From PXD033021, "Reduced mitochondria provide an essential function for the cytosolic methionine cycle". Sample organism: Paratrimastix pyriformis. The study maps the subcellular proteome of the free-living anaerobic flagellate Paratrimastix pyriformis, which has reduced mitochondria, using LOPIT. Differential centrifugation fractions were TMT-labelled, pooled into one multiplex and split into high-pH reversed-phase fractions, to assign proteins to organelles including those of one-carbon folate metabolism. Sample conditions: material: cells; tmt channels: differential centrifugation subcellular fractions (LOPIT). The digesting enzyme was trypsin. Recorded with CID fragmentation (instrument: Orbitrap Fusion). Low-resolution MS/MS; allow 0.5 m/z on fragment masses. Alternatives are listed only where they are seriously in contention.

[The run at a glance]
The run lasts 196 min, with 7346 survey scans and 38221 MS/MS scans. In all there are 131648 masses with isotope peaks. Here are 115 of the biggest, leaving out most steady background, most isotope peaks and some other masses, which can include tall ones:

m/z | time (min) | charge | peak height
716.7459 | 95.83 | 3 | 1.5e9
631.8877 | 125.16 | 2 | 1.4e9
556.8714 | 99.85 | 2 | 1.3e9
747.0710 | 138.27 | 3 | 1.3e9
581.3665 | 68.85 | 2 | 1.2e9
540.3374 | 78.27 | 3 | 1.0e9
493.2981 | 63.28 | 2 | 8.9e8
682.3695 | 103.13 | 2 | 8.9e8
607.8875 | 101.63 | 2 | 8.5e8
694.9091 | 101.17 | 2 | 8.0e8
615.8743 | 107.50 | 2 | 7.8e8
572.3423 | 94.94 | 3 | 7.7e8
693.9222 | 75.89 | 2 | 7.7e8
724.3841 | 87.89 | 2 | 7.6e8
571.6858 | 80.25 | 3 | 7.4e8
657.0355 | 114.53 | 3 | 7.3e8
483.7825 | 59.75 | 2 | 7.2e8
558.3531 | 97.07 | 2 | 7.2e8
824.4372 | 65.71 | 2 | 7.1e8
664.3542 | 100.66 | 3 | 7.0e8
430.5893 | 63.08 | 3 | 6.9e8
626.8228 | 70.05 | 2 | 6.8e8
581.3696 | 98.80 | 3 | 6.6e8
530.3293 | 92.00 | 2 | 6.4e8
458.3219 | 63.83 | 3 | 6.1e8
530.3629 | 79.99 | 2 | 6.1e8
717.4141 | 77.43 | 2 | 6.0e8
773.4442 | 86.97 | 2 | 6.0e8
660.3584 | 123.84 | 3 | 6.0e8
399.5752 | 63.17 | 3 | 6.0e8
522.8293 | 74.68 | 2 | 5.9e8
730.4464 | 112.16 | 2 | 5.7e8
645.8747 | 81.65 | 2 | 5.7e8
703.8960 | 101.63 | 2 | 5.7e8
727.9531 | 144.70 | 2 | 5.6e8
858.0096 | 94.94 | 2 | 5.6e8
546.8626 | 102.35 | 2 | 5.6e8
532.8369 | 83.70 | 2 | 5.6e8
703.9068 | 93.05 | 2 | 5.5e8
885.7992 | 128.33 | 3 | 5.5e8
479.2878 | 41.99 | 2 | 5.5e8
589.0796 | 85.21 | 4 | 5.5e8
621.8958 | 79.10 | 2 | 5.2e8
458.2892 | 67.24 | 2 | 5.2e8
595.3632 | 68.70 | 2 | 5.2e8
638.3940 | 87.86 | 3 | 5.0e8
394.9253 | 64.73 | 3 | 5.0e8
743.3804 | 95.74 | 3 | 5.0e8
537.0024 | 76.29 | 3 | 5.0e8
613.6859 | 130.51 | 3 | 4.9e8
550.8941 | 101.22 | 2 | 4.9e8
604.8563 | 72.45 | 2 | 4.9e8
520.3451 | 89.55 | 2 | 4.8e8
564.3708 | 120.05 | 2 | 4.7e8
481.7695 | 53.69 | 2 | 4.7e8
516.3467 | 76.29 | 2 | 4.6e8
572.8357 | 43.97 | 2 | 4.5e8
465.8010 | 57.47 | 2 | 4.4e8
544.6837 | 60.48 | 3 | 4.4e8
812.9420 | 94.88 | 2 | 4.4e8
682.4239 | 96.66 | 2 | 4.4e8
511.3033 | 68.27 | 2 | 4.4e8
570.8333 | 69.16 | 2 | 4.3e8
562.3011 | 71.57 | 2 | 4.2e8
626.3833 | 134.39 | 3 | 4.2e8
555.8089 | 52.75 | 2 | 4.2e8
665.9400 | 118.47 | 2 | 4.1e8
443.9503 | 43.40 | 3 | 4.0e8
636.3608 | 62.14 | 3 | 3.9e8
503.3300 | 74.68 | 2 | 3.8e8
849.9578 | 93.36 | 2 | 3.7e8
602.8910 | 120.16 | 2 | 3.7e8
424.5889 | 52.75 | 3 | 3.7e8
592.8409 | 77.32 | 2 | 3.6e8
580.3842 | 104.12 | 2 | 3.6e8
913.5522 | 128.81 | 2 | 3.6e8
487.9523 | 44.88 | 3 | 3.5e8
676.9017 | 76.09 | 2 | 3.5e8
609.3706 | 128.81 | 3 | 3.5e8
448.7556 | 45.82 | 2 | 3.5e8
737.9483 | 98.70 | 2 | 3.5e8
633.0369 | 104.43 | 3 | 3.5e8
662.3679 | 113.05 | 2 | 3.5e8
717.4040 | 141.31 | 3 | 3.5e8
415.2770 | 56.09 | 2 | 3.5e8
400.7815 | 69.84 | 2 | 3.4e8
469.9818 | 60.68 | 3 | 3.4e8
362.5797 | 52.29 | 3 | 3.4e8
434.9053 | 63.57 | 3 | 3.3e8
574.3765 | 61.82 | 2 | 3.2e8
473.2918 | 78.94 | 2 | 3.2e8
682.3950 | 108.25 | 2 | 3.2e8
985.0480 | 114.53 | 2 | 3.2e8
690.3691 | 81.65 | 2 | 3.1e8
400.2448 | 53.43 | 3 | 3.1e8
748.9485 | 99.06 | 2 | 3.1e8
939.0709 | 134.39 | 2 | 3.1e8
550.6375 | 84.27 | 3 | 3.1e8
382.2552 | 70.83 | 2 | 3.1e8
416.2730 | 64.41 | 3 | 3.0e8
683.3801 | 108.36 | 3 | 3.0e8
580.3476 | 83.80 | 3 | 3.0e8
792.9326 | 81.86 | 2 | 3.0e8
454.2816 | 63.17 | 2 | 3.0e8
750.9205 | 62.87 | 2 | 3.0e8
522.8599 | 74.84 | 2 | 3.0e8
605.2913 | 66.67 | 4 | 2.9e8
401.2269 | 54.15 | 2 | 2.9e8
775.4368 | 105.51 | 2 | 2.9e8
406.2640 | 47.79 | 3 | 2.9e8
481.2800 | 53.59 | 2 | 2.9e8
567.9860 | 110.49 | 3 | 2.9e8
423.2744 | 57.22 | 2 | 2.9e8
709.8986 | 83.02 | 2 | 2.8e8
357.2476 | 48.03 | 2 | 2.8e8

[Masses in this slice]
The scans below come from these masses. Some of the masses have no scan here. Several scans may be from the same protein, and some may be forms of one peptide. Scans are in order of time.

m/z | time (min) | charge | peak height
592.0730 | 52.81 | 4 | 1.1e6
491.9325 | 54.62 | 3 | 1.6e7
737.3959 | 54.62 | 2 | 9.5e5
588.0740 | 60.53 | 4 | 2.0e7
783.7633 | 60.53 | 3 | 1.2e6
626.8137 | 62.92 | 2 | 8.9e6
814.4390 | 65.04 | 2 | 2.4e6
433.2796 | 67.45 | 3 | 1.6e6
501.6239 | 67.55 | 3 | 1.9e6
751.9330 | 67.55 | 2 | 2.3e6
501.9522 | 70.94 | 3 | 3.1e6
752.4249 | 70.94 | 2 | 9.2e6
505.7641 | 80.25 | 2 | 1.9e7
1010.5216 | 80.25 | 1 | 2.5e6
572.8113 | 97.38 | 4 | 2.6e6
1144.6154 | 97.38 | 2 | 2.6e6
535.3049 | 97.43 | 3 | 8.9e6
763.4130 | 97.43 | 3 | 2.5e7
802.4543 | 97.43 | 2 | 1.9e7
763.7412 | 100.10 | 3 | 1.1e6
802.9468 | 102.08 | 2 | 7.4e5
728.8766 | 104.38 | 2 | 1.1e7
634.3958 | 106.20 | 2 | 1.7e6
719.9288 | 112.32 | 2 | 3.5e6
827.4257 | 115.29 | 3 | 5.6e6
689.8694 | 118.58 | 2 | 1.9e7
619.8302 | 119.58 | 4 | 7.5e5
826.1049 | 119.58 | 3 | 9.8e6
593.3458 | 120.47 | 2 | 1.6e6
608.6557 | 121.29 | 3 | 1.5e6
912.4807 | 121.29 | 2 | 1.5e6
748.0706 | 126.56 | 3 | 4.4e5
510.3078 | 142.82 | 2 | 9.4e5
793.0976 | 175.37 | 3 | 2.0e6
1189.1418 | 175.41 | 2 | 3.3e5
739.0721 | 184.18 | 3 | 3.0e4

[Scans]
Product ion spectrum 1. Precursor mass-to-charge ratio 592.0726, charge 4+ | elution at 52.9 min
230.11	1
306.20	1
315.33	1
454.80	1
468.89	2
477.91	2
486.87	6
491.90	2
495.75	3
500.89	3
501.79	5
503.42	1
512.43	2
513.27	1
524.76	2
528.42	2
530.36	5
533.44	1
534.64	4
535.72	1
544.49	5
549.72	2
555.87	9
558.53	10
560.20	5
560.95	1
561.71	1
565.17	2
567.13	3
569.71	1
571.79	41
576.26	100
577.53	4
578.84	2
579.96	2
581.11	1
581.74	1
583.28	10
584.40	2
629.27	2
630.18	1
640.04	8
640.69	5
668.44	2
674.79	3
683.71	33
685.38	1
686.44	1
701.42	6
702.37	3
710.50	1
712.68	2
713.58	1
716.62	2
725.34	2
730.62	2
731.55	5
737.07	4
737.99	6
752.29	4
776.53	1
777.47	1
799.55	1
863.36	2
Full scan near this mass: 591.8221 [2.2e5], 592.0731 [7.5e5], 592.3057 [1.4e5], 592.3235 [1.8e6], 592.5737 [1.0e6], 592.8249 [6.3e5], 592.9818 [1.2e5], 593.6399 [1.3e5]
Rank 1: (tmt)-LQTGM(ox)SHSYGK(tmt)PTGTVAR, near certain
Matched peaks: 500.89 b7 2+ | 555.87 b11 3+ | 558.53 y9 2+ | 629.27 b4 | 630.18 b4 isotope | 640.04 y10 2+ | 683.71 y11 2+ | 701.42 y7 | 702.37 y7 isotope | 863.36 b6

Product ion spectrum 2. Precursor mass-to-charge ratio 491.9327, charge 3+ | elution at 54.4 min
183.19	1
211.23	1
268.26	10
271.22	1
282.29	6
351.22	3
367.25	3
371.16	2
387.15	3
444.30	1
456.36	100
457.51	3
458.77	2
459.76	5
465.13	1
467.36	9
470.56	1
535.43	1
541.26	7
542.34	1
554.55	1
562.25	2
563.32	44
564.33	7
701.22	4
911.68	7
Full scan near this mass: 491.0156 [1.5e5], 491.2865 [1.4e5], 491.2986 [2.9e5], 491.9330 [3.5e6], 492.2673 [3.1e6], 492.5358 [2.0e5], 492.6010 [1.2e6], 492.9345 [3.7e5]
Rank 1: (tmt)-HPVPIC(cam)PPGDR, near certain
Matched peaks: 282.29 b3 2+ | 351.22 y6 2+ | 367.25 b1 | 387.15 b5 2+ | 456.36 y8 2+ | 467.36 b6 2+ | 541.26 y5 | 542.34 y5 isotope | 563.32 b3 | 701.22 y6 | 911.68 y8

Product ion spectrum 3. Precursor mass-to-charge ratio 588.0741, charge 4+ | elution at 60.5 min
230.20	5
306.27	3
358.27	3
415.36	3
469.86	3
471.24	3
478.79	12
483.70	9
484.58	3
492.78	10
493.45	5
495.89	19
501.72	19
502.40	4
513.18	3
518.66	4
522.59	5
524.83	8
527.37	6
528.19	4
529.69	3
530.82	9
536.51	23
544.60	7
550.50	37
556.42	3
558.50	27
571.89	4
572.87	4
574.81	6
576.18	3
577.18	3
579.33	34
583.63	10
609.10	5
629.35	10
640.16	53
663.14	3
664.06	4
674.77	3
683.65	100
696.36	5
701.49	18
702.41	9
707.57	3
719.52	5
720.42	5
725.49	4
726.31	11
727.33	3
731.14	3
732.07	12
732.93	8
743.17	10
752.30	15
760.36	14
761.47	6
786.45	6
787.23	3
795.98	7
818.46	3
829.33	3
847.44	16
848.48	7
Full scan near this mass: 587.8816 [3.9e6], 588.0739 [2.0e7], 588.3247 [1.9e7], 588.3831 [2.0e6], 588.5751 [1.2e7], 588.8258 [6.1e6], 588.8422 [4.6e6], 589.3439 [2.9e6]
Compared with scan 1, this peptide measures about 15.99 Da lighter. Shared peaks include scan 1's b4, y7, y9 2+, y10 2+ and y11 2+. Moved by the same mass, divided by the ion's charge: that scan's b6 to 847.44, b7 2+ to 492.78, b11 3+ to 550.50.
Rank 1: (tmt)-LQTGMSHSYGK(tmt)PTGTVAR, near certain
Matched peaks: 471.24 b2 | 492.78 b7 2+ | 501.72 y12 3+ | 530.82 y13 3+ | 536.51 b8 2+ | 550.50 b11 3+ | 558.50 y9 2+ | 583.63 precursor-H2O 4+ | 629.35 b4 | 640.16 y10 2+ | 683.65 y11 2+ | 701.49 y7 | 702.41 y7 isotope | 752.30 y12 2+ | 760.36 b5 | 761.47 b5 isotope | 847.44 b6 | 848.48 b6 isotope

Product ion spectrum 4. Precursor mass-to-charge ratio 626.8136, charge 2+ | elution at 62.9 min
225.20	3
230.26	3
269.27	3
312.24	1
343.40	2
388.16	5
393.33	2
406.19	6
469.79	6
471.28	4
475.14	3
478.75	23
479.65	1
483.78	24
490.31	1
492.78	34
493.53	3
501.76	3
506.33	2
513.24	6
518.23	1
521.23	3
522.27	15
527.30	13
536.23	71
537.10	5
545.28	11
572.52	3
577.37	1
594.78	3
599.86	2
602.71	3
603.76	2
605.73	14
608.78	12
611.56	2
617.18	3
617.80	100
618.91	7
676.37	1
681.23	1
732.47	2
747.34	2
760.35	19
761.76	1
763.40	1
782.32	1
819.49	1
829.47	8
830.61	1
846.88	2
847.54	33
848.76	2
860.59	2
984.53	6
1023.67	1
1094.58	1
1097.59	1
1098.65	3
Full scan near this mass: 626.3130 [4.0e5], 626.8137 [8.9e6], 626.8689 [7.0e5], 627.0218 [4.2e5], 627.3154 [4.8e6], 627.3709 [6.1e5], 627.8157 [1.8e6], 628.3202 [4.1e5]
Compared with scan 3, this peptide measures about 1096.65 Da lighter. Shared peaks include that scan's b2, b5, b6, b7 2+ and b8 2+.
Rank 1: (tmt)-LQTGMSHSY, near certain
Matched peaks: 269.27 y2 | 343.40 b1 | 388.16 y3-H2O | 406.19 y3 | 471.28 b2 | 475.14 y4-H2O | 483.78 b7-H2O 2+ | 492.78 b7 2+ | 527.30 b8-H2O 2+ | 536.23 b8 2+ | 572.52 b3 | 611.56 b4-H2O | 617.80 precursor-H2O 2+ | 760.35 b5 | 829.47 b6-H2O | 830.61 b6-H2O isotope | 847.54 b6 | 984.53 b7

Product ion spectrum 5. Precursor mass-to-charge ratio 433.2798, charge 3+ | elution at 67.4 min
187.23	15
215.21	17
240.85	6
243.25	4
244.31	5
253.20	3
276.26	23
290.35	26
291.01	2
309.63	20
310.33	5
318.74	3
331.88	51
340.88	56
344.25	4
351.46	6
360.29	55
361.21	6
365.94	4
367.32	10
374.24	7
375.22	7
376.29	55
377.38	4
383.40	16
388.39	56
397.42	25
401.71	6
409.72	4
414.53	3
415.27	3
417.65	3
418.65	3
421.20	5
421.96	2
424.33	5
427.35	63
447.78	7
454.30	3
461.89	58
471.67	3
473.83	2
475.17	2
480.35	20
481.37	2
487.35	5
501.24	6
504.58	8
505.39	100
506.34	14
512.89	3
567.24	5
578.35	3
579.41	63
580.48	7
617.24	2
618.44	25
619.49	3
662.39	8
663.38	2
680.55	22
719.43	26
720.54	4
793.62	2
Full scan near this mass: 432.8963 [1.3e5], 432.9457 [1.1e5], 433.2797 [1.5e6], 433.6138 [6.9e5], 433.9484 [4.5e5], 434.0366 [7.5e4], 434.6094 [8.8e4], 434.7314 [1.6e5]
Rank 1: (tmt)-HLISLEK(tmt), very likely
Matched peaks: 331.88 b4-H2O 2+ | 340.88 b4 2+ | 367.32 b1 | 376.29 y1 | 377.38 y1 isotope | 388.39 b5-H2O 2+ | 397.42 b5 2+ | 427.35 precursor-H2O 3+ | 461.89 b6 2+ | 480.35 b2 | 481.37 b2 isotope | 487.35 y2-H2O | 505.39 y2 | 506.34 y2 isotope | 618.44 y3 | 619.49 y3 isotope | 662.39 b4-H2O | 663.38 b4-H2O isotope | 680.55 b4 | 793.62 b5

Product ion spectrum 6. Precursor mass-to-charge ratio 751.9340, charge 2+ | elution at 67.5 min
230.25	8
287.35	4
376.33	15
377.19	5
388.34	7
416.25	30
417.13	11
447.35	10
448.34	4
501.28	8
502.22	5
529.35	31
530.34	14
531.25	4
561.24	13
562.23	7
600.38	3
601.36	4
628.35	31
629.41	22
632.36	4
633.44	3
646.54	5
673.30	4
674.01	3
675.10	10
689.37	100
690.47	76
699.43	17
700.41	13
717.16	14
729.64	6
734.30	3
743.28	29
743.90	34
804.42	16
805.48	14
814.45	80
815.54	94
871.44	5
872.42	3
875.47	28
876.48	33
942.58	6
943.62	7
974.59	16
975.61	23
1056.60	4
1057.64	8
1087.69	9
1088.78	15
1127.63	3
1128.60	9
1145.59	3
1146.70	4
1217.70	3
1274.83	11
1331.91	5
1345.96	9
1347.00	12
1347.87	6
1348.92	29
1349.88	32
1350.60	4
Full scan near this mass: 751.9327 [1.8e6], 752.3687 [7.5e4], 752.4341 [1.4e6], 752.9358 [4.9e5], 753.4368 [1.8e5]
Rank 1: (tmt)-GEIVADGANAK(tmt), near certain
Matched peaks: 376.33 y1 | 377.19 y1 isotope | 388.34 a2 | 416.25 b2 | 417.13 b2 isotope | 447.35 y2 | 448.34 y2 isotope | 501.28 a3 | 529.35 b3 | 530.34 b3 isotope | 561.24 y3 | 600.38 a4 | 628.35 b4 | 632.36 y4 | 689.37 y5 | 699.43 b5 | 743.90 precursor-NH3 2+ | 804.42 y6 | 814.45 b6 | 871.44 b7 | 872.42 b7 isotope | 875.47 y7 | 942.58 b8 | 974.59 y8 | 1056.60 b9 | 1087.69 y9 | 1127.63 b10

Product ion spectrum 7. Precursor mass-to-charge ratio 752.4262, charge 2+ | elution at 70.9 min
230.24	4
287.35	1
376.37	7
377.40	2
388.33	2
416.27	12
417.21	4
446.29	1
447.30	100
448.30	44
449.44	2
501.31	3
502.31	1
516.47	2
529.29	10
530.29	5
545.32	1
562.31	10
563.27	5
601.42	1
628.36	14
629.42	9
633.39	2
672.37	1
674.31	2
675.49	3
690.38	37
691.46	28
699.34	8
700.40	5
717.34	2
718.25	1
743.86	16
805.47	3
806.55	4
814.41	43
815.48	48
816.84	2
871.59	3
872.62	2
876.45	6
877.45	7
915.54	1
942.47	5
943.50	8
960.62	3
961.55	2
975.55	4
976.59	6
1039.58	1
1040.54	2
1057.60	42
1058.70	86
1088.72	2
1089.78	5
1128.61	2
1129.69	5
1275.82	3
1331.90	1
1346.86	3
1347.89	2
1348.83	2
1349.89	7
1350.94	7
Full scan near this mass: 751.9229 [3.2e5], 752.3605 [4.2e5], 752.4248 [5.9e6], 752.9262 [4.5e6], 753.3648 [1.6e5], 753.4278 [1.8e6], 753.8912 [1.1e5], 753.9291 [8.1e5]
Against scan 6, the neutral mass is about 0.98 Da heavier. Recurring here: that scan's b3, b4, b5, b6, b7, b8, y1 and y2.
Rank 1: (tmt)-GEIVADGAN(deam)AK(tmt), near certain
Matched peaks: 376.37 y1 | 377.40 y1 isotope | 388.33 a2 | 416.27 b2 | 417.21 b2 isotope | 447.30 y2 | 501.31 a3 | 529.29 b3 | 562.31 y3 | 628.36 b4 | 633.39 y4 | 690.38 y5 | 699.34 b5 | 805.47 y6 | 814.41 b6 | 871.59 b7 | 876.45 y7 | 942.47 b8 | 975.55 y8 | 1040.54 b9-NH3 | 1057.60 b9 | 1128.61 b10

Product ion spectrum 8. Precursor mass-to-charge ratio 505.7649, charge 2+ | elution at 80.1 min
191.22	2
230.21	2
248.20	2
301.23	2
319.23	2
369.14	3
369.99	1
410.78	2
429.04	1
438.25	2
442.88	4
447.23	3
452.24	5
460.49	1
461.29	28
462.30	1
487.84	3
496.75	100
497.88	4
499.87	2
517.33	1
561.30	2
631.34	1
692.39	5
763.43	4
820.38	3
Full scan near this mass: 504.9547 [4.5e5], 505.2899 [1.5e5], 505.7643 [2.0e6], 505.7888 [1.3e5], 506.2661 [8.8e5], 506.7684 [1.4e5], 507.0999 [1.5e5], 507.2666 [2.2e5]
Rank 1: (tmt)-M(ox)ALMAGTA, very likely; alternatively (tmt)-MALM(ox)AGTA, long shot
The site of the modification is ambiguous.
Matched peaks, taking the likeliest candidate: 461.29 b7 2+ | 496.75 precursor-H2O 2+ | 692.39 b4 | 763.43 b5 | 820.38 b6

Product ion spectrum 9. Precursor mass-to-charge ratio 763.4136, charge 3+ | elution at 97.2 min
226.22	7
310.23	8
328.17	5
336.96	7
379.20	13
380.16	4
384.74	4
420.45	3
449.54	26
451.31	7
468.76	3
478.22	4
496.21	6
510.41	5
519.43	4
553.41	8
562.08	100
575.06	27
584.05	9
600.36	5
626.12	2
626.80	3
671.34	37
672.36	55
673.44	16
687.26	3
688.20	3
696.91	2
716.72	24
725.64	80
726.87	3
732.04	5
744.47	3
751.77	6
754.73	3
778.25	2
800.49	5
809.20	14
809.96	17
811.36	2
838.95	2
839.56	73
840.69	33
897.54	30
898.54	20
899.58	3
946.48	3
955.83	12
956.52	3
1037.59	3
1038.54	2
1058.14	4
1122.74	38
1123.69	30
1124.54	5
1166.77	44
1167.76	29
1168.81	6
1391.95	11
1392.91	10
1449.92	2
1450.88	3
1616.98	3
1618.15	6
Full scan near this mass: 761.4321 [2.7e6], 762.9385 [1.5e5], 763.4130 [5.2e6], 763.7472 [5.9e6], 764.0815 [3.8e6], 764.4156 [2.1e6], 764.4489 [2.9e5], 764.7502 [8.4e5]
Rank 1: (tmt)-AVEAAPAPTEPQPQPPVGFR, near certain
Matched peaks: 379.20 y3 | 380.16 y3 isotope | 449.54 y8 2+ | 478.22 y4 | 562.08 y10 2+ | 575.06 b10-H2O 2+ | 584.05 b10 2+ | 600.36 b4 | 671.34 b5 | 672.36 y6 | 673.44 y6 isotope | 716.72 y13-H2O 2+ or y13-NH3 2+ | 725.64 y13 2+ | 809.20 b14 2+ | 839.56 b7 | 840.69 b7 isotope | 897.54 y8 | 898.54 y8 isotope | 955.83 b17 2+ | 1037.59 b9 | 1038.54 b9 isotope | 1122.74 y10 | 1123.69 y10 isotope | 1166.77 b10 | 1167.76 b10 isotope | 1391.95 b12 | 1392.91 b12 isotope | 1449.92 y13 | 1616.98 b14

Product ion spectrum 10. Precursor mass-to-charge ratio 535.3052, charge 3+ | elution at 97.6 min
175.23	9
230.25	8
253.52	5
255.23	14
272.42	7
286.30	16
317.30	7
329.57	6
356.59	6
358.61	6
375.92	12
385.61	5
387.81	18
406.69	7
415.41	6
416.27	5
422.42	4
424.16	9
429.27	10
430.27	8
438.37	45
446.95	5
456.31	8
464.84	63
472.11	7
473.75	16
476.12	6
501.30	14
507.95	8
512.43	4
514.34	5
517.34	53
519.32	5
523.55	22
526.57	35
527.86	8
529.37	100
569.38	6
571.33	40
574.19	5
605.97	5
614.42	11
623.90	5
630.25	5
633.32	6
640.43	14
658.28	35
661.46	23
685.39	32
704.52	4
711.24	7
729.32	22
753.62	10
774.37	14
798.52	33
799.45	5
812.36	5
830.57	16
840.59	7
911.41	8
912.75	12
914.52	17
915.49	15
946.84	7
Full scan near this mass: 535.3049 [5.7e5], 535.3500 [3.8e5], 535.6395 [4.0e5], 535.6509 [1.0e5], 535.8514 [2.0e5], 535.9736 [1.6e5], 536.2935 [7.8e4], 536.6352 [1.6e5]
Rank 1: (tmt)-FVGQLTASPVAER, near certain
Matched peaks: 175.23 y1 | 329.57 y6 2+ | 387.81 b5 2+ | 429.27 b6-H2O 2+ | 438.37 b6 2+ | 456.31 y4-H2O | 464.84 b7-H2O 2+ | 473.75 b7 2+ | 517.34 b8 2+ | 529.37 precursor-H2O 3+ | 571.33 y5 | 614.42 y12 2+ | 658.28 y6 | 661.46 b4 | 729.32 y7 | 774.37 b5 | 830.57 y8

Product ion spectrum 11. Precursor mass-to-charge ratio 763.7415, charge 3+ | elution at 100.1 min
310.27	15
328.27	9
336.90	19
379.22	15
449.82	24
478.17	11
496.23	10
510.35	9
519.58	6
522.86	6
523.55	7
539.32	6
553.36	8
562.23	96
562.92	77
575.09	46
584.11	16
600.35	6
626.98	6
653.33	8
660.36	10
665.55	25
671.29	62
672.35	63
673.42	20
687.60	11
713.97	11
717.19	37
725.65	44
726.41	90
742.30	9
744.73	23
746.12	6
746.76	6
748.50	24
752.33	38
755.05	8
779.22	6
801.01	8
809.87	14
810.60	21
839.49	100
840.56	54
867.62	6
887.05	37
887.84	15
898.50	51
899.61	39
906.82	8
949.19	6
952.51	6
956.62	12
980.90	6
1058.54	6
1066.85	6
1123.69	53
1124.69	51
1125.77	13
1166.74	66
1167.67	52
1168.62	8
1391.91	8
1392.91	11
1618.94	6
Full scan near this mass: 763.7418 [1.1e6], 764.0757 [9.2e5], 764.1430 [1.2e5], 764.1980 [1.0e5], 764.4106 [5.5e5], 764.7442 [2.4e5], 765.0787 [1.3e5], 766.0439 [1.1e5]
Relative to scan 9, the neutral mass is about 0.98 Da heavier. Recurring here: that scan's b10 2+, b12, y3, y4, y6, y8 2+, y10 2+ and y13 2+.
Rank 1: (tmt)-AVEAAPAPTEPQPQ(deam)PPVGFR, near certain
Matched peaks: 336.90 y6 2+ | 379.22 y3 | 449.82 y8 2+ | 478.17 y4 | 553.36 y10-H2O 2+ | 562.23 y10 2+ | 575.09 y5 or b10-H2O 2+ | 584.11 b10 2+ | 600.35 b4 | 626.98 y11 2+ | 653.33 b5-H2O | 671.29 b5 | 672.35 y6 | 673.42 y6 isotope | 687.60 b12-H2O 2+ | 725.65 y13 2+ | 744.73 b13 2+ | 809.87 y15 2+ or b14 2+ | 839.49 b7 | 840.56 b7 isotope | 898.50 y8 | 906.82 b16 2+ | 1058.54 b19 2+ | 1123.69 y10 | 1166.74 b10 | 1167.67 b10 isotope | 1391.91 b12 | 1618.94 y15

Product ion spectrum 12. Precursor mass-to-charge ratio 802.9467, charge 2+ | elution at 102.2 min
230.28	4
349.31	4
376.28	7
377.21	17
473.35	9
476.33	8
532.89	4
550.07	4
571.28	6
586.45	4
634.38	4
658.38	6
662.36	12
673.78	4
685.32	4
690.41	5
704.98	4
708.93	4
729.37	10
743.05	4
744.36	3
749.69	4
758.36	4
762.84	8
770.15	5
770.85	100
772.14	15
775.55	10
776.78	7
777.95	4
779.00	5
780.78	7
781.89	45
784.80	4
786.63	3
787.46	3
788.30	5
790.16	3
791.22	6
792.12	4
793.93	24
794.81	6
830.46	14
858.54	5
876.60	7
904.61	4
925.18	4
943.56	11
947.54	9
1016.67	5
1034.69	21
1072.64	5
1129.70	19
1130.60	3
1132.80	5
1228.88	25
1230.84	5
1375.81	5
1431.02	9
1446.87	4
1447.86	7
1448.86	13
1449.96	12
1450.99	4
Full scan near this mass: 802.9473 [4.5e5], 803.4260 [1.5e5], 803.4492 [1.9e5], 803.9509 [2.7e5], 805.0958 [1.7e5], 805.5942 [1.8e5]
Against scan 10, the neutral mass is about 0.99 Da heavier. Shared peaks include scan 10's y5, y6, y7 and y8.
Rank 1: (tmt)-FVGQ(deam)LTASPVAER, near certain
Matched peaks: 349.31 a1 | 377.21 b1 | 476.33 b2 | 571.28 y5 | 634.38 a4 | 658.38 y6 | 662.36 b4 | 729.37 y7 | 758.36 b5-NH3 | 775.55 b5 | 793.93 precursor-H2O 2+ | 830.46 y8 | 858.54 b6-H2O | 876.60 b6 | 943.56 y9 | 947.54 b7 | 1016.67 b8-H2O | 1034.69 b8 | 1072.64 y10 | 1129.70 y11 | 1130.60 y11 isotope | 1228.88 y12 | 1230.84 b10 | 1431.02 b12

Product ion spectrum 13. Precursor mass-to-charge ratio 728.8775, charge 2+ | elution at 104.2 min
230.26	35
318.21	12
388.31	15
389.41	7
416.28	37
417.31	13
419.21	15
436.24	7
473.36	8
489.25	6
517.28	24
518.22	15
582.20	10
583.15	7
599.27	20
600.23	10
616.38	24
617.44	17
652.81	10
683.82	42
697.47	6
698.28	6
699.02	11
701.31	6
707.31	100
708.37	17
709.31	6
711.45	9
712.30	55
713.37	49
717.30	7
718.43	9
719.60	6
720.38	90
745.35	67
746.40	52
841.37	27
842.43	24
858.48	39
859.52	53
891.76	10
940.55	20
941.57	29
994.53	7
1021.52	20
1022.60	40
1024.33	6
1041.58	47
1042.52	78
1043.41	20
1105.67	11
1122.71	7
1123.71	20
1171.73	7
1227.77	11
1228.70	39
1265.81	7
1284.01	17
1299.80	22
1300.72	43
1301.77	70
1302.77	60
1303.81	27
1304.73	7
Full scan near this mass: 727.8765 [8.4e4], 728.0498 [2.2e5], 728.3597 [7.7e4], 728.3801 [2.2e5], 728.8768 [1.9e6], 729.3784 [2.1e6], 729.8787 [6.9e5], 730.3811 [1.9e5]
Rank 1: (tmt)-WTVEIYTC(cam)R, near certain
Matched peaks: 318.21 y2-NH3 | 388.31 a1 | 416.28 b1 | 417.31 b1 isotope | 419.21 y3-NH3 | 436.24 y3 | 489.25 a2 | 517.28 b2 | 582.20 y4-NH3 | 599.27 y4 | 600.23 y4 isotope | 616.38 b3 | 712.30 y5 | 745.35 b4 | 841.37 y6 | 858.48 b5 | 940.55 y7 | 1021.52 b6 | 1024.33 y8-NH3 | 1041.58 y8 | 1122.71 b7

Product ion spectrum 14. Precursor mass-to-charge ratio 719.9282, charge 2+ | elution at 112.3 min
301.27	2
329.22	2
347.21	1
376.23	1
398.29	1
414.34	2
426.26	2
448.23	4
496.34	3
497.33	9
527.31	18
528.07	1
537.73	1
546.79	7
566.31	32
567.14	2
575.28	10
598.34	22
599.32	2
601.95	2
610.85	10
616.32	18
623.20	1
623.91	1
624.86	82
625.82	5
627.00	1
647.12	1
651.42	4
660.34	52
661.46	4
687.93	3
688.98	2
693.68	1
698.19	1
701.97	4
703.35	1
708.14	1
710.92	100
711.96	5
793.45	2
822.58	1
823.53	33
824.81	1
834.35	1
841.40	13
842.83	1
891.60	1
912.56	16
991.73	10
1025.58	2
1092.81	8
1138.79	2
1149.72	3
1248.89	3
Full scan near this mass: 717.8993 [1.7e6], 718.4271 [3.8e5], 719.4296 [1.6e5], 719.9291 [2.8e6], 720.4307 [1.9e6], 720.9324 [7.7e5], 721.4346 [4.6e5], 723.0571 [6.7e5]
Rank 1: (tmt)-ALLAPQPATGVAT, near certain
Matched peaks: 414.34 b2 | 448.23 y5 | 527.31 b3 | 598.34 b4 | 599.32 b4 isotope | 616.32 y7 | 710.92 precursor-H2O 2+ | 823.53 b6 | 841.40 y9 | 912.56 y10 | 991.73 b8 | 1092.81 b9 | 1149.72 b10 | 1248.89 b11

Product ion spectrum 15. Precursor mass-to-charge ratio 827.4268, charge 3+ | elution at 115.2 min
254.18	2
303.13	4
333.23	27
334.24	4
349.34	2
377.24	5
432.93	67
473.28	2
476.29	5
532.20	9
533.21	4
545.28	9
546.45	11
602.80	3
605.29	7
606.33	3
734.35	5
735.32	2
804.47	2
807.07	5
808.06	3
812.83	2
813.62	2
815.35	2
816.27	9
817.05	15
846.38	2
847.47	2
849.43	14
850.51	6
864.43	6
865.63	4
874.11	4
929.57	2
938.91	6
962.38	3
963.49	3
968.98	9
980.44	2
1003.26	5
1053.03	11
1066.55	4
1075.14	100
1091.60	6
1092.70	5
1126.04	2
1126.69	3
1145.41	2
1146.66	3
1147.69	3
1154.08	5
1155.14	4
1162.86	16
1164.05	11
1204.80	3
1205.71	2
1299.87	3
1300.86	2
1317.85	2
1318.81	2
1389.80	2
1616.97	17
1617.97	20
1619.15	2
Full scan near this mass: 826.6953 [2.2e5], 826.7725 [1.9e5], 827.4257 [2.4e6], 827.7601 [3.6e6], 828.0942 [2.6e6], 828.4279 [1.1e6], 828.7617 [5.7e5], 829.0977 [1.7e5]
Rank 1: (tmt)-FVEEDNQILALDYRPDGTR, near certain
Matched peaks: 333.23 y3 | 377.24 b1 | 432.93 y7 2+ | 476.29 b2 | 545.28 y5 | 546.45 b7 2+ or y9 2+ | 605.29 b3 | 606.33 b3 isotope | 734.35 b4 | 735.32 b4 isotope | 816.27 y14 2+ | 846.38 y7-H2O | 847.47 y7-NH3 | 849.43 b5 | 850.51 b5 isotope | 864.43 y7 | 874.11 y15 2+ | 962.38 y8-NH3 | 963.49 b6 | 968.98 b14 2+ | 1003.26 y17 2+ | 1091.60 b7 | 1154.08 b18 2+ | 1317.85 b9 | 1389.80 y12 | 1616.97 b12 | 1617.97 b12 isotope

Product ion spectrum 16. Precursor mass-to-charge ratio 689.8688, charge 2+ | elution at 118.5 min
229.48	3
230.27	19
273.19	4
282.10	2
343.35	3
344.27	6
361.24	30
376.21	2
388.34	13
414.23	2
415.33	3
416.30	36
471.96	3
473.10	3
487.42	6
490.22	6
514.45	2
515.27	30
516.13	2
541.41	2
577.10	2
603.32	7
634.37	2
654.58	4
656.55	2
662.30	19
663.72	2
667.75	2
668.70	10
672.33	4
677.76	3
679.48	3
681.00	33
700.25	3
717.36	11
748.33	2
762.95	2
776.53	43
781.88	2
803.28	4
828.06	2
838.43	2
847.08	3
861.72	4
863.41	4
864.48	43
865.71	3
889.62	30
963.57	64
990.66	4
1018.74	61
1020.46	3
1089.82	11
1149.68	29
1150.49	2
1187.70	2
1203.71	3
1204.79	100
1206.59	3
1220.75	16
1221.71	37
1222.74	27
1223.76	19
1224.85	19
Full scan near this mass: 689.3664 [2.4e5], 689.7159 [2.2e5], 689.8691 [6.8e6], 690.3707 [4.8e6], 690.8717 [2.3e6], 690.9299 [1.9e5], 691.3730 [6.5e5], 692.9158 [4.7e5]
Rank 1: (tmt)-WVFNIEADR, near certain
Matched peaks: 273.19 y2-NH3 | 343.35 y3-H2O | 344.27 y3-NH3 | 361.24 y3 | 388.34 a1 | 416.30 b1 | 487.42 a2 | 490.22 y4 | 515.27 b2 | 516.13 b2 isotope | 603.32 y5 | 634.37 a3 | 662.30 b3 | 681.00 precursor-H2O 2+ | 717.36 y6 | 776.53 b4 | 864.48 y7 | 889.62 b5 | 963.57 y8 | 990.66 a6 | 1018.74 b6 | 1089.82 b7 | 1187.70 b8-NH3 | 1204.79 b8

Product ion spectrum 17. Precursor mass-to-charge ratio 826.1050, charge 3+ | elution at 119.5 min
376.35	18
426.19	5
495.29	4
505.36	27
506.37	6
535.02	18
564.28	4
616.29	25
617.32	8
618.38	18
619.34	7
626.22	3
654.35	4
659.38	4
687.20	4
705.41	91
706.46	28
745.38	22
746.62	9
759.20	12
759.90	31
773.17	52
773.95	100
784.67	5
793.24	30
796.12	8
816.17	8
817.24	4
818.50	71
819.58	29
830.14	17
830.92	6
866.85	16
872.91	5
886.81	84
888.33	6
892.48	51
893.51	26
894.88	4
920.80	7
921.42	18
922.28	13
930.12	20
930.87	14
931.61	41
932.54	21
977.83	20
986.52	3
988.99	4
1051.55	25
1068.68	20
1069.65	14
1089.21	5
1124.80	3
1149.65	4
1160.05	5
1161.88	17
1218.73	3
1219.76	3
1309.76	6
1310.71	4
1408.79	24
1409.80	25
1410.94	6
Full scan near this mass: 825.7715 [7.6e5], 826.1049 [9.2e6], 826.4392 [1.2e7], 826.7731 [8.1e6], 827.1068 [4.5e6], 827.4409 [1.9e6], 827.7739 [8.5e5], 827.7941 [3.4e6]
Against scan 5, the neutral mass is about 1178.48 Da heavier. The peaks in common include that scan's y1, y2 and y3. Shifted by that mass, divided by the ion's charge: scan 5's b4 2+ to 930.12 (b14 2+ here), b5 2+ to 986.52 (b15 2+ here).
Rank 1: (tmt)-ATVDEFPC(cam)C(cam)VHLISLEK(tmt), near certain
Matched peaks: 376.35 y1 | 505.36 y2 | 506.37 y2 isotope | 535.02 y7 2+ | 616.29 b4 | 617.32 b4 isotope | 618.38 y3 | 619.34 y3 isotope | 705.41 y4 | 706.46 y4 isotope | 745.38 b5 | 773.17 b11 2+ | 793.24 y11 2+ | 818.50 y5 | 819.58 y5 isotope | 830.14 b12 2+ | 866.85 y12 2+ | 886.81 b13 2+ | 892.48 b6 | 893.51 b6 isotope | 930.12 b14 2+ | 931.61 y6 | 932.54 y6 isotope | 986.52 b15 2+ | 988.99 y14 2+ | 1068.68 y7 | 1069.65 y7 isotope | 1149.65 b8 | 1408.79 b10 | 1409.80 b10 isotope

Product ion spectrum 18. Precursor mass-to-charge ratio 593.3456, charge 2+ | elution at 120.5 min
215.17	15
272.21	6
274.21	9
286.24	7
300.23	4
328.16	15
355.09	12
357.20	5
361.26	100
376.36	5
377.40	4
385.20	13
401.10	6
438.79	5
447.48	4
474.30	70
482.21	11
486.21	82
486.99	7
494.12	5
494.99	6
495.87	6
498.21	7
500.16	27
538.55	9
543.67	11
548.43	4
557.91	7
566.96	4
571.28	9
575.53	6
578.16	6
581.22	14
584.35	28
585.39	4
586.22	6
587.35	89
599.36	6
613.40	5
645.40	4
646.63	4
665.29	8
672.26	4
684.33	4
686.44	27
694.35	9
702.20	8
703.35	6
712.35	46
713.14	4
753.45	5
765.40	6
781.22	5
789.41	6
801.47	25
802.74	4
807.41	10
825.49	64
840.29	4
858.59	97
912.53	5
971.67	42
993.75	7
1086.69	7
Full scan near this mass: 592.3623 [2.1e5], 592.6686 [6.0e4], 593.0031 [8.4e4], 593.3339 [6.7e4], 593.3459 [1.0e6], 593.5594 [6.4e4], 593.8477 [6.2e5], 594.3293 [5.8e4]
Rank 1: VDIGDVLISVR, near certain
Matched peaks: 215.17 b2 | 274.21 y2 | 300.23 a3 | 328.16 b3 | 357.20 a4 | 361.26 y3 | 385.20 b4 | 474.30 y4 | 482.21 b5-H2O | 486.21 y9 2+ | 500.16 b5 | 543.67 y10 2+ | 571.28 a6 | 581.22 b6-H2O | 584.35 precursor-H2O 2+ | 587.35 y5 | 599.36 b6 | 686.44 y6 | 694.35 b7-H2O | 712.35 b7 | 801.47 y7 | 807.41 b8-H2O | 825.49 b8 | 858.59 y8 | 912.53 b9 | 971.67 y9 | 1086.69 y10

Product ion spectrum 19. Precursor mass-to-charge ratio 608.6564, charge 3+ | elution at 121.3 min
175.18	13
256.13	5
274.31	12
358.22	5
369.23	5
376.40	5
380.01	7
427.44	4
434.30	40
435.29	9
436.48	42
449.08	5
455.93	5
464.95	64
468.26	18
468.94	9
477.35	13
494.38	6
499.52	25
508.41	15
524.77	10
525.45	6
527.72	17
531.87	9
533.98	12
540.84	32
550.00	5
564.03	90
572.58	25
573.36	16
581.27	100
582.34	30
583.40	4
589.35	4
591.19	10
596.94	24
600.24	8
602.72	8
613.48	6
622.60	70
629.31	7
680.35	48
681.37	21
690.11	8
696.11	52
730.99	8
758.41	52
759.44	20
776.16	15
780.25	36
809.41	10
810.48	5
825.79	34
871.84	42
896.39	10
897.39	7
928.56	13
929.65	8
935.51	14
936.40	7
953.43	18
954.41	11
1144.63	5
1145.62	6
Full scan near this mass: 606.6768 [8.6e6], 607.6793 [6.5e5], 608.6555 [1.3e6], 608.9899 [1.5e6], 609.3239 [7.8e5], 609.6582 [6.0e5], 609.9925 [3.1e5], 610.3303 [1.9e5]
Rank 1: (tmt)-QTLGEIGSEVFC(cam)VR, near certain
Matched peaks: 175.18 y1 | 256.13 y2-H2O | 274.31 y2 | 358.22 b1 | 434.30 y3 | 435.29 y3 isotope | 436.48 b6 2+ | 455.93 b7-H2O 2+ | 464.95 b7 2+ | 468.26 y8-H2O 2+ | 477.35 y8 2+ | 499.52 b8-H2O 2+ | 508.41 b8 2+ | 524.77 y9-H2O 2+ | 533.98 y9 2+ | 564.03 b9-H2O 2+ | 581.27 y4 | 582.34 y4 isotope | 589.35 y10-H2O 2+ | 602.72 precursor-H2O 3+ | 613.48 b10-H2O 2+ | 622.60 b10 2+ | 629.31 b4 | 680.35 y5 | 681.37 y5 isotope | 696.11 b11 2+ | 758.41 b5 | 759.44 b5 isotope | 776.16 b12 2+ | 809.41 y6 | 810.48 y6 isotope | 825.79 b13 2+ | 896.39 y7 | 897.39 y7 isotope | 928.56 b7 | 929.65 b7 isotope | 953.43 y8 | 954.41 y8 isotope | 1144.63 b9

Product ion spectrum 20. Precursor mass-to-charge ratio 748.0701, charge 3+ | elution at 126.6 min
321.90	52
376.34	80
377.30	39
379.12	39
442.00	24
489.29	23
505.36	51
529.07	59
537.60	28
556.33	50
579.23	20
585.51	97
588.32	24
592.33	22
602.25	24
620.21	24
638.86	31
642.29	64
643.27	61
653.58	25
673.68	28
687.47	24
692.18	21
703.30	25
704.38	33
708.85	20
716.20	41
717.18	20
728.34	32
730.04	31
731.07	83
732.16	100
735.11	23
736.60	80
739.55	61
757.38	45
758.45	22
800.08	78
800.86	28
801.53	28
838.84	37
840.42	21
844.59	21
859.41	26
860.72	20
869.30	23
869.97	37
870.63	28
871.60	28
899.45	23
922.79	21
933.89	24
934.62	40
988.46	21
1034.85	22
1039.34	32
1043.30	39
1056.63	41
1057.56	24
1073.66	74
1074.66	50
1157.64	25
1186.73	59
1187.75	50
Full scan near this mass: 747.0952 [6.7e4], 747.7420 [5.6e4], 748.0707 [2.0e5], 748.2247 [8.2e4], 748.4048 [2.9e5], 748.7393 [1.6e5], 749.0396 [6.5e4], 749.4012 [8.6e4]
Rank 1: (tmt)-GMAIELNDLWIDHEK(tmt), near certain
Matched peaks: 321.90 y3 2+ | 376.34 y1 | 489.29 b3 | 505.36 y2 | 537.60 b8 2+ | 585.51 y7 2+ | 642.29 y3 | 757.38 y4 | 758.45 y4 isotope | 844.59 b6 | 860.72 b13-H2O 2+ | 870.63 y5 | 933.89 b14 2+ | 1056.63 y6 | 1057.56 y6 isotope | 1073.66 b8 | 1074.66 b8 isotope | 1186.73 b9 | 1187.75 b9 isotope

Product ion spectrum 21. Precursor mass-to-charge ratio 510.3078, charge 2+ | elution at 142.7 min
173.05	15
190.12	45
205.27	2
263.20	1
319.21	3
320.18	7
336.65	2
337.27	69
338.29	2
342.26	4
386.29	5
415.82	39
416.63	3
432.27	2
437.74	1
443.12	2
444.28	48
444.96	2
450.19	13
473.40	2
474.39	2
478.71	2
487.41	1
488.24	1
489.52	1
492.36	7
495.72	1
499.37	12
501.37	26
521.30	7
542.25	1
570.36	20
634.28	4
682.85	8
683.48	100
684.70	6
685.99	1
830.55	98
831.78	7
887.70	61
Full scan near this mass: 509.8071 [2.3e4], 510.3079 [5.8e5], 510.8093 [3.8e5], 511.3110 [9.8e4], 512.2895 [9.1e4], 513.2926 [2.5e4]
Rank 1: (tmt)-GVIALFGN, near certain
Matched peaks: 173.05 y2-NH3 | 190.12 y2 | 319.21 y3-H2O | 320.18 y3-NH3 | 337.27 y3 | 386.29 b2 | 450.19 y4 | 499.37 b3 | 501.37 precursor-H2O 2+ | 521.30 y5 | 570.36 b4 | 634.28 y6 | 683.48 b5 | 830.55 b6 | 887.70 b7

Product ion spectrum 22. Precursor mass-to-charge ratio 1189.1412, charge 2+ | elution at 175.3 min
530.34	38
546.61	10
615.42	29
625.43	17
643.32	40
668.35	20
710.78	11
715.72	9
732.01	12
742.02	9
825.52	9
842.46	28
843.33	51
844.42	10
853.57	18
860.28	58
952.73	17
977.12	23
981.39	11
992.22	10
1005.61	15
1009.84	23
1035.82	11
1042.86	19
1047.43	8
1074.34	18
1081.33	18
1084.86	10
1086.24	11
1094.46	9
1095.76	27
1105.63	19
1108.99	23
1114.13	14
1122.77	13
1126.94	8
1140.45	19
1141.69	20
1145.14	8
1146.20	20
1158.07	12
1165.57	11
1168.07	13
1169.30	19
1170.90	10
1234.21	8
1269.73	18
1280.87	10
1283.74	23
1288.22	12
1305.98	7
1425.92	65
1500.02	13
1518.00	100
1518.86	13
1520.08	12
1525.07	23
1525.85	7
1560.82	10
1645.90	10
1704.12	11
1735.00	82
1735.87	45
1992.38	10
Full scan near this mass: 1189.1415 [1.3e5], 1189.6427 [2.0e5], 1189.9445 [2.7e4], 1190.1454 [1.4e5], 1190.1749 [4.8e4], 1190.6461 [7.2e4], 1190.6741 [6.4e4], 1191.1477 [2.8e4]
Rank 1: (tmt)-GVGSLPIVGVFFDQPFPTDR, near certain
Matched peaks: 530.34 b4 | 615.42 a5 | 625.43 b5-H2O | 643.32 b5 | 825.52 a7 | 842.46 y7-H2O | 853.57 b7 | 860.28 y7 | 952.73 b8 | 1009.84 b9 | 1105.63 y9-NH3 | 1108.99 b10 | 1122.77 y9 | 1269.73 y10 | 1425.92 y12 | 1500.02 b13-H2O | 1518.00 b13 | 1518.86 b13 isotope | 1525.07 y13 | 1645.90 b14 | 1735.00 y15 | 1735.87 y15 isotope | 1992.38 y18

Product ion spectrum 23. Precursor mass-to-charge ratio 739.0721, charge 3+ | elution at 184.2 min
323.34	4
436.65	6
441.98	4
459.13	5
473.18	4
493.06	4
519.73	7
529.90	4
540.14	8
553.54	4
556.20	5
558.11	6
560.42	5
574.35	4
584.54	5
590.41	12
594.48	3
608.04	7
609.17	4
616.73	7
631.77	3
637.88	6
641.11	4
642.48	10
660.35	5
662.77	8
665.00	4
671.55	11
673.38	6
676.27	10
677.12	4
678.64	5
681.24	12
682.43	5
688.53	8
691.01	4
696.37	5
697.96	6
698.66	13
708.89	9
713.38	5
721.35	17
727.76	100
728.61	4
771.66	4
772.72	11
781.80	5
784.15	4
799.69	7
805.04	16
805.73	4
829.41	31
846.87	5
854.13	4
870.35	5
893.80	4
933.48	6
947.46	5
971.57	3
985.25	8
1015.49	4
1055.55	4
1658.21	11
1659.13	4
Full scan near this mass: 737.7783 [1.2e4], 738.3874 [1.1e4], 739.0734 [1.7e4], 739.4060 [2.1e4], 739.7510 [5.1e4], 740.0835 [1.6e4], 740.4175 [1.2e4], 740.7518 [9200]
Rank 1: (tmt)-LQIYAVDSLLAQLPAC(cam)PN, very likely
Matched peaks: 584.54 b3 | 671.55 y6 | 708.89 b11 2+ | 799.69 y7 | 829.41 b13 2+ | 1658.21 b13 | 1659.13 b13 isotope

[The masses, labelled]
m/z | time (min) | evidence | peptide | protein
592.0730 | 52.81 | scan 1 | (tmt)-LQTGM(ox)SHSYGK(tmt)PTGTVAR | 60S ribosomal protein L10 (A0ABQ8UHV8)
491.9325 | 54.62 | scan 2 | (tmt)-HPVPIC(cam)PPGDR | RING-type domain-containing protein (A0ABQ8UFE7)
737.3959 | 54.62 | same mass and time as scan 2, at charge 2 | (tmt)-HPVPIC(cam)PPGDR | RING-type domain-containing protein (A0ABQ8UFE7)
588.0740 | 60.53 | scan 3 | (tmt)-LQTGMSHSYGK(tmt)PTGTVAR | 60S ribosomal protein L10 (A0ABQ8UHV8)
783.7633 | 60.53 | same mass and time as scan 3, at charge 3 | (tmt)-LQTGMSHSYGK(tmt)PTGTVAR | 60S ribosomal protein L10 (A0ABQ8UHV8)
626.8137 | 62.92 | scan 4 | (tmt)-LQTGMSHSY | 60S ribosomal protein L10 (A0ABQ8UHV8)
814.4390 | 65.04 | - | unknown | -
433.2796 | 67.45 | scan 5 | (tmt)-HLISLEK(tmt) | 60S ribosomal protein L10 (A0ABQ8UHV8)
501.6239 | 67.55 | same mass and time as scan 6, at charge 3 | (tmt)-GEIVADGANAK(tmt) | 60S ribosomal protein L10 (A0ABQ8UHV8)
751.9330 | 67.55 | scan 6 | (tmt)-GEIVADGANAK(tmt) | 60S ribosomal protein L10 (A0ABQ8UHV8)
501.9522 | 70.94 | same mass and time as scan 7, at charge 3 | (tmt)-GEIVADGAN(deam)AK(tmt) | 60S ribosomal protein L10 (A0ABQ8UHV8)
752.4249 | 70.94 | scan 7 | (tmt)-GEIVADGAN(deam)AK(tmt) | 60S ribosomal protein L10 (A0ABQ8UHV8)
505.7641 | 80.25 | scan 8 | (tmt)-M(ox)ALMAGTA (site uncertain) | 60S ribosomal protein L10 (A0ABQ8UHV8)
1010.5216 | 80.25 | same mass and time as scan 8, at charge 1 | (tmt)-M(ox)ALMAGTA (site uncertain) | 60S ribosomal protein L10 (A0ABQ8UHV8)
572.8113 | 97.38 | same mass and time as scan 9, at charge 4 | (tmt)-AVEAAPAPTEPQPQPPVGFR | RING-type domain-containing protein (A0ABQ8UFE7)
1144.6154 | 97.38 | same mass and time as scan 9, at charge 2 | (tmt)-AVEAAPAPTEPQPQPPVGFR | RING-type domain-containing protein (A0ABQ8UFE7)
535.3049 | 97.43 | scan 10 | (tmt)-FVGQLTASPVAER | RING-type domain-containing protein (A0ABQ8UFE7)
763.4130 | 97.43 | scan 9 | (tmt)-AVEAAPAPTEPQPQPPVGFR | RING-type domain-containing protein (A0ABQ8UFE7)
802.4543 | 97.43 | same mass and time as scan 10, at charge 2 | (tmt)-FVGQLTASPVAER | RING-type domain-containing protein (A0ABQ8UFE7)
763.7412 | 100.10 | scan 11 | (tmt)-AVEAAPAPTEPQPQ(deam)PPVGFR | RING-type domain-containing protein (A0ABQ8UFE7)
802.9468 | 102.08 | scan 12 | (tmt)-FVGQ(deam)LTASPVAER | RING-type domain-containing protein (A0ABQ8UFE7)
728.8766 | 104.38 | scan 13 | (tmt)-WTVEIYTC(cam)R | RING-type domain-containing protein (A0ABQ8UFE7)
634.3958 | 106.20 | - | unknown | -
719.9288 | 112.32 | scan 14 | (tmt)-ALLAPQPATGVAT | RING-type domain-containing protein (A0ABQ8UFE7)
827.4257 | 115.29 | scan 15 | (tmt)-FVEEDNQILALDYRPDGTR | Autophagy-related protein 9 (A0ABQ8U9Q2)
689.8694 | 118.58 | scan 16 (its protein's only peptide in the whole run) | (tmt)-WVFNIEADR | Mitotic spindle checkpoint protein MAD2 (A0ABQ8UNT7) (rests on one peptide)
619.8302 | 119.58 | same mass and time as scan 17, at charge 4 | (tmt)-ATVDEFPC(cam)C(cam)VHLISLEK(tmt) | 60S ribosomal protein L10 (A0ABQ8UHV8)
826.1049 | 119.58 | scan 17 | (tmt)-ATVDEFPC(cam)C(cam)VHLISLEK(tmt) | 60S ribosomal protein L10 (A0ABQ8UHV8)
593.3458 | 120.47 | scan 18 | VDIGDVLISVR | 60S ribosomal protein L10 (A0ABQ8UHV8)
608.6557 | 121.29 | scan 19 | (tmt)-QTLGEIGSEVFC(cam)VR | Autophagy-related protein 9 (A0ABQ8U9Q2)
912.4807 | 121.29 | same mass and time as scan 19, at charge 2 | (tmt)-QTLGEIGSEVFC(cam)VR | Autophagy-related protein 9 (A0ABQ8U9Q2)
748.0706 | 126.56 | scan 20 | (tmt)-GMAIELNDLWIDHEK(tmt) | RING-type domain-containing protein (A0ABQ8UFE7)
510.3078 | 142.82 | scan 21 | (tmt)-GVIALFGN | RING-type domain-containing protein (A0ABQ8UFE7)
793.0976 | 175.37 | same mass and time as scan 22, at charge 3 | (tmt)-GVGSLPIVGVFFDQPFPTDR | RING-type domain-containing protein (A0ABQ8UFE7)
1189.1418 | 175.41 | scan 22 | (tmt)-GVGSLPIVGVFFDQPFPTDR | RING-type domain-containing protein (A0ABQ8UFE7)
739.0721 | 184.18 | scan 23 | (tmt)-LQIYAVDSLLAQLPAC(cam)PN | RING-type domain-containing protein (A0ABQ8UFE7)

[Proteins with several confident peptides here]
- Scans 1, 3, 4, 5, 6, 7, 8, 17 and 18: 7 peptides of 60S ribosomal protein L10 (PAPYR_5334, A0ABQ8UHV8). These scans cover residues 41-57, 111-139, 188-198 and 211-218 of its 218 residues.
- Scans 2, 9, 10, 11, 12, 13, 14, 20, 21, 22 and 23: 9 peptides of RING-type domain-containing protein (PAPYR_6404, A0ABQ8UFE7). These scans cover residues 173-201, 220-230, 334-346, 422-429, 491-508, 550-562, 565-584 and 720-734 of its 848 residues.
- Scans 15 and 19: 2 peptides of Autophagy-related protein 9 (PAPYR_8869, A0ABQ8U9Q2). These scans cover residues 409-422 and 501-519 of its 747 residues.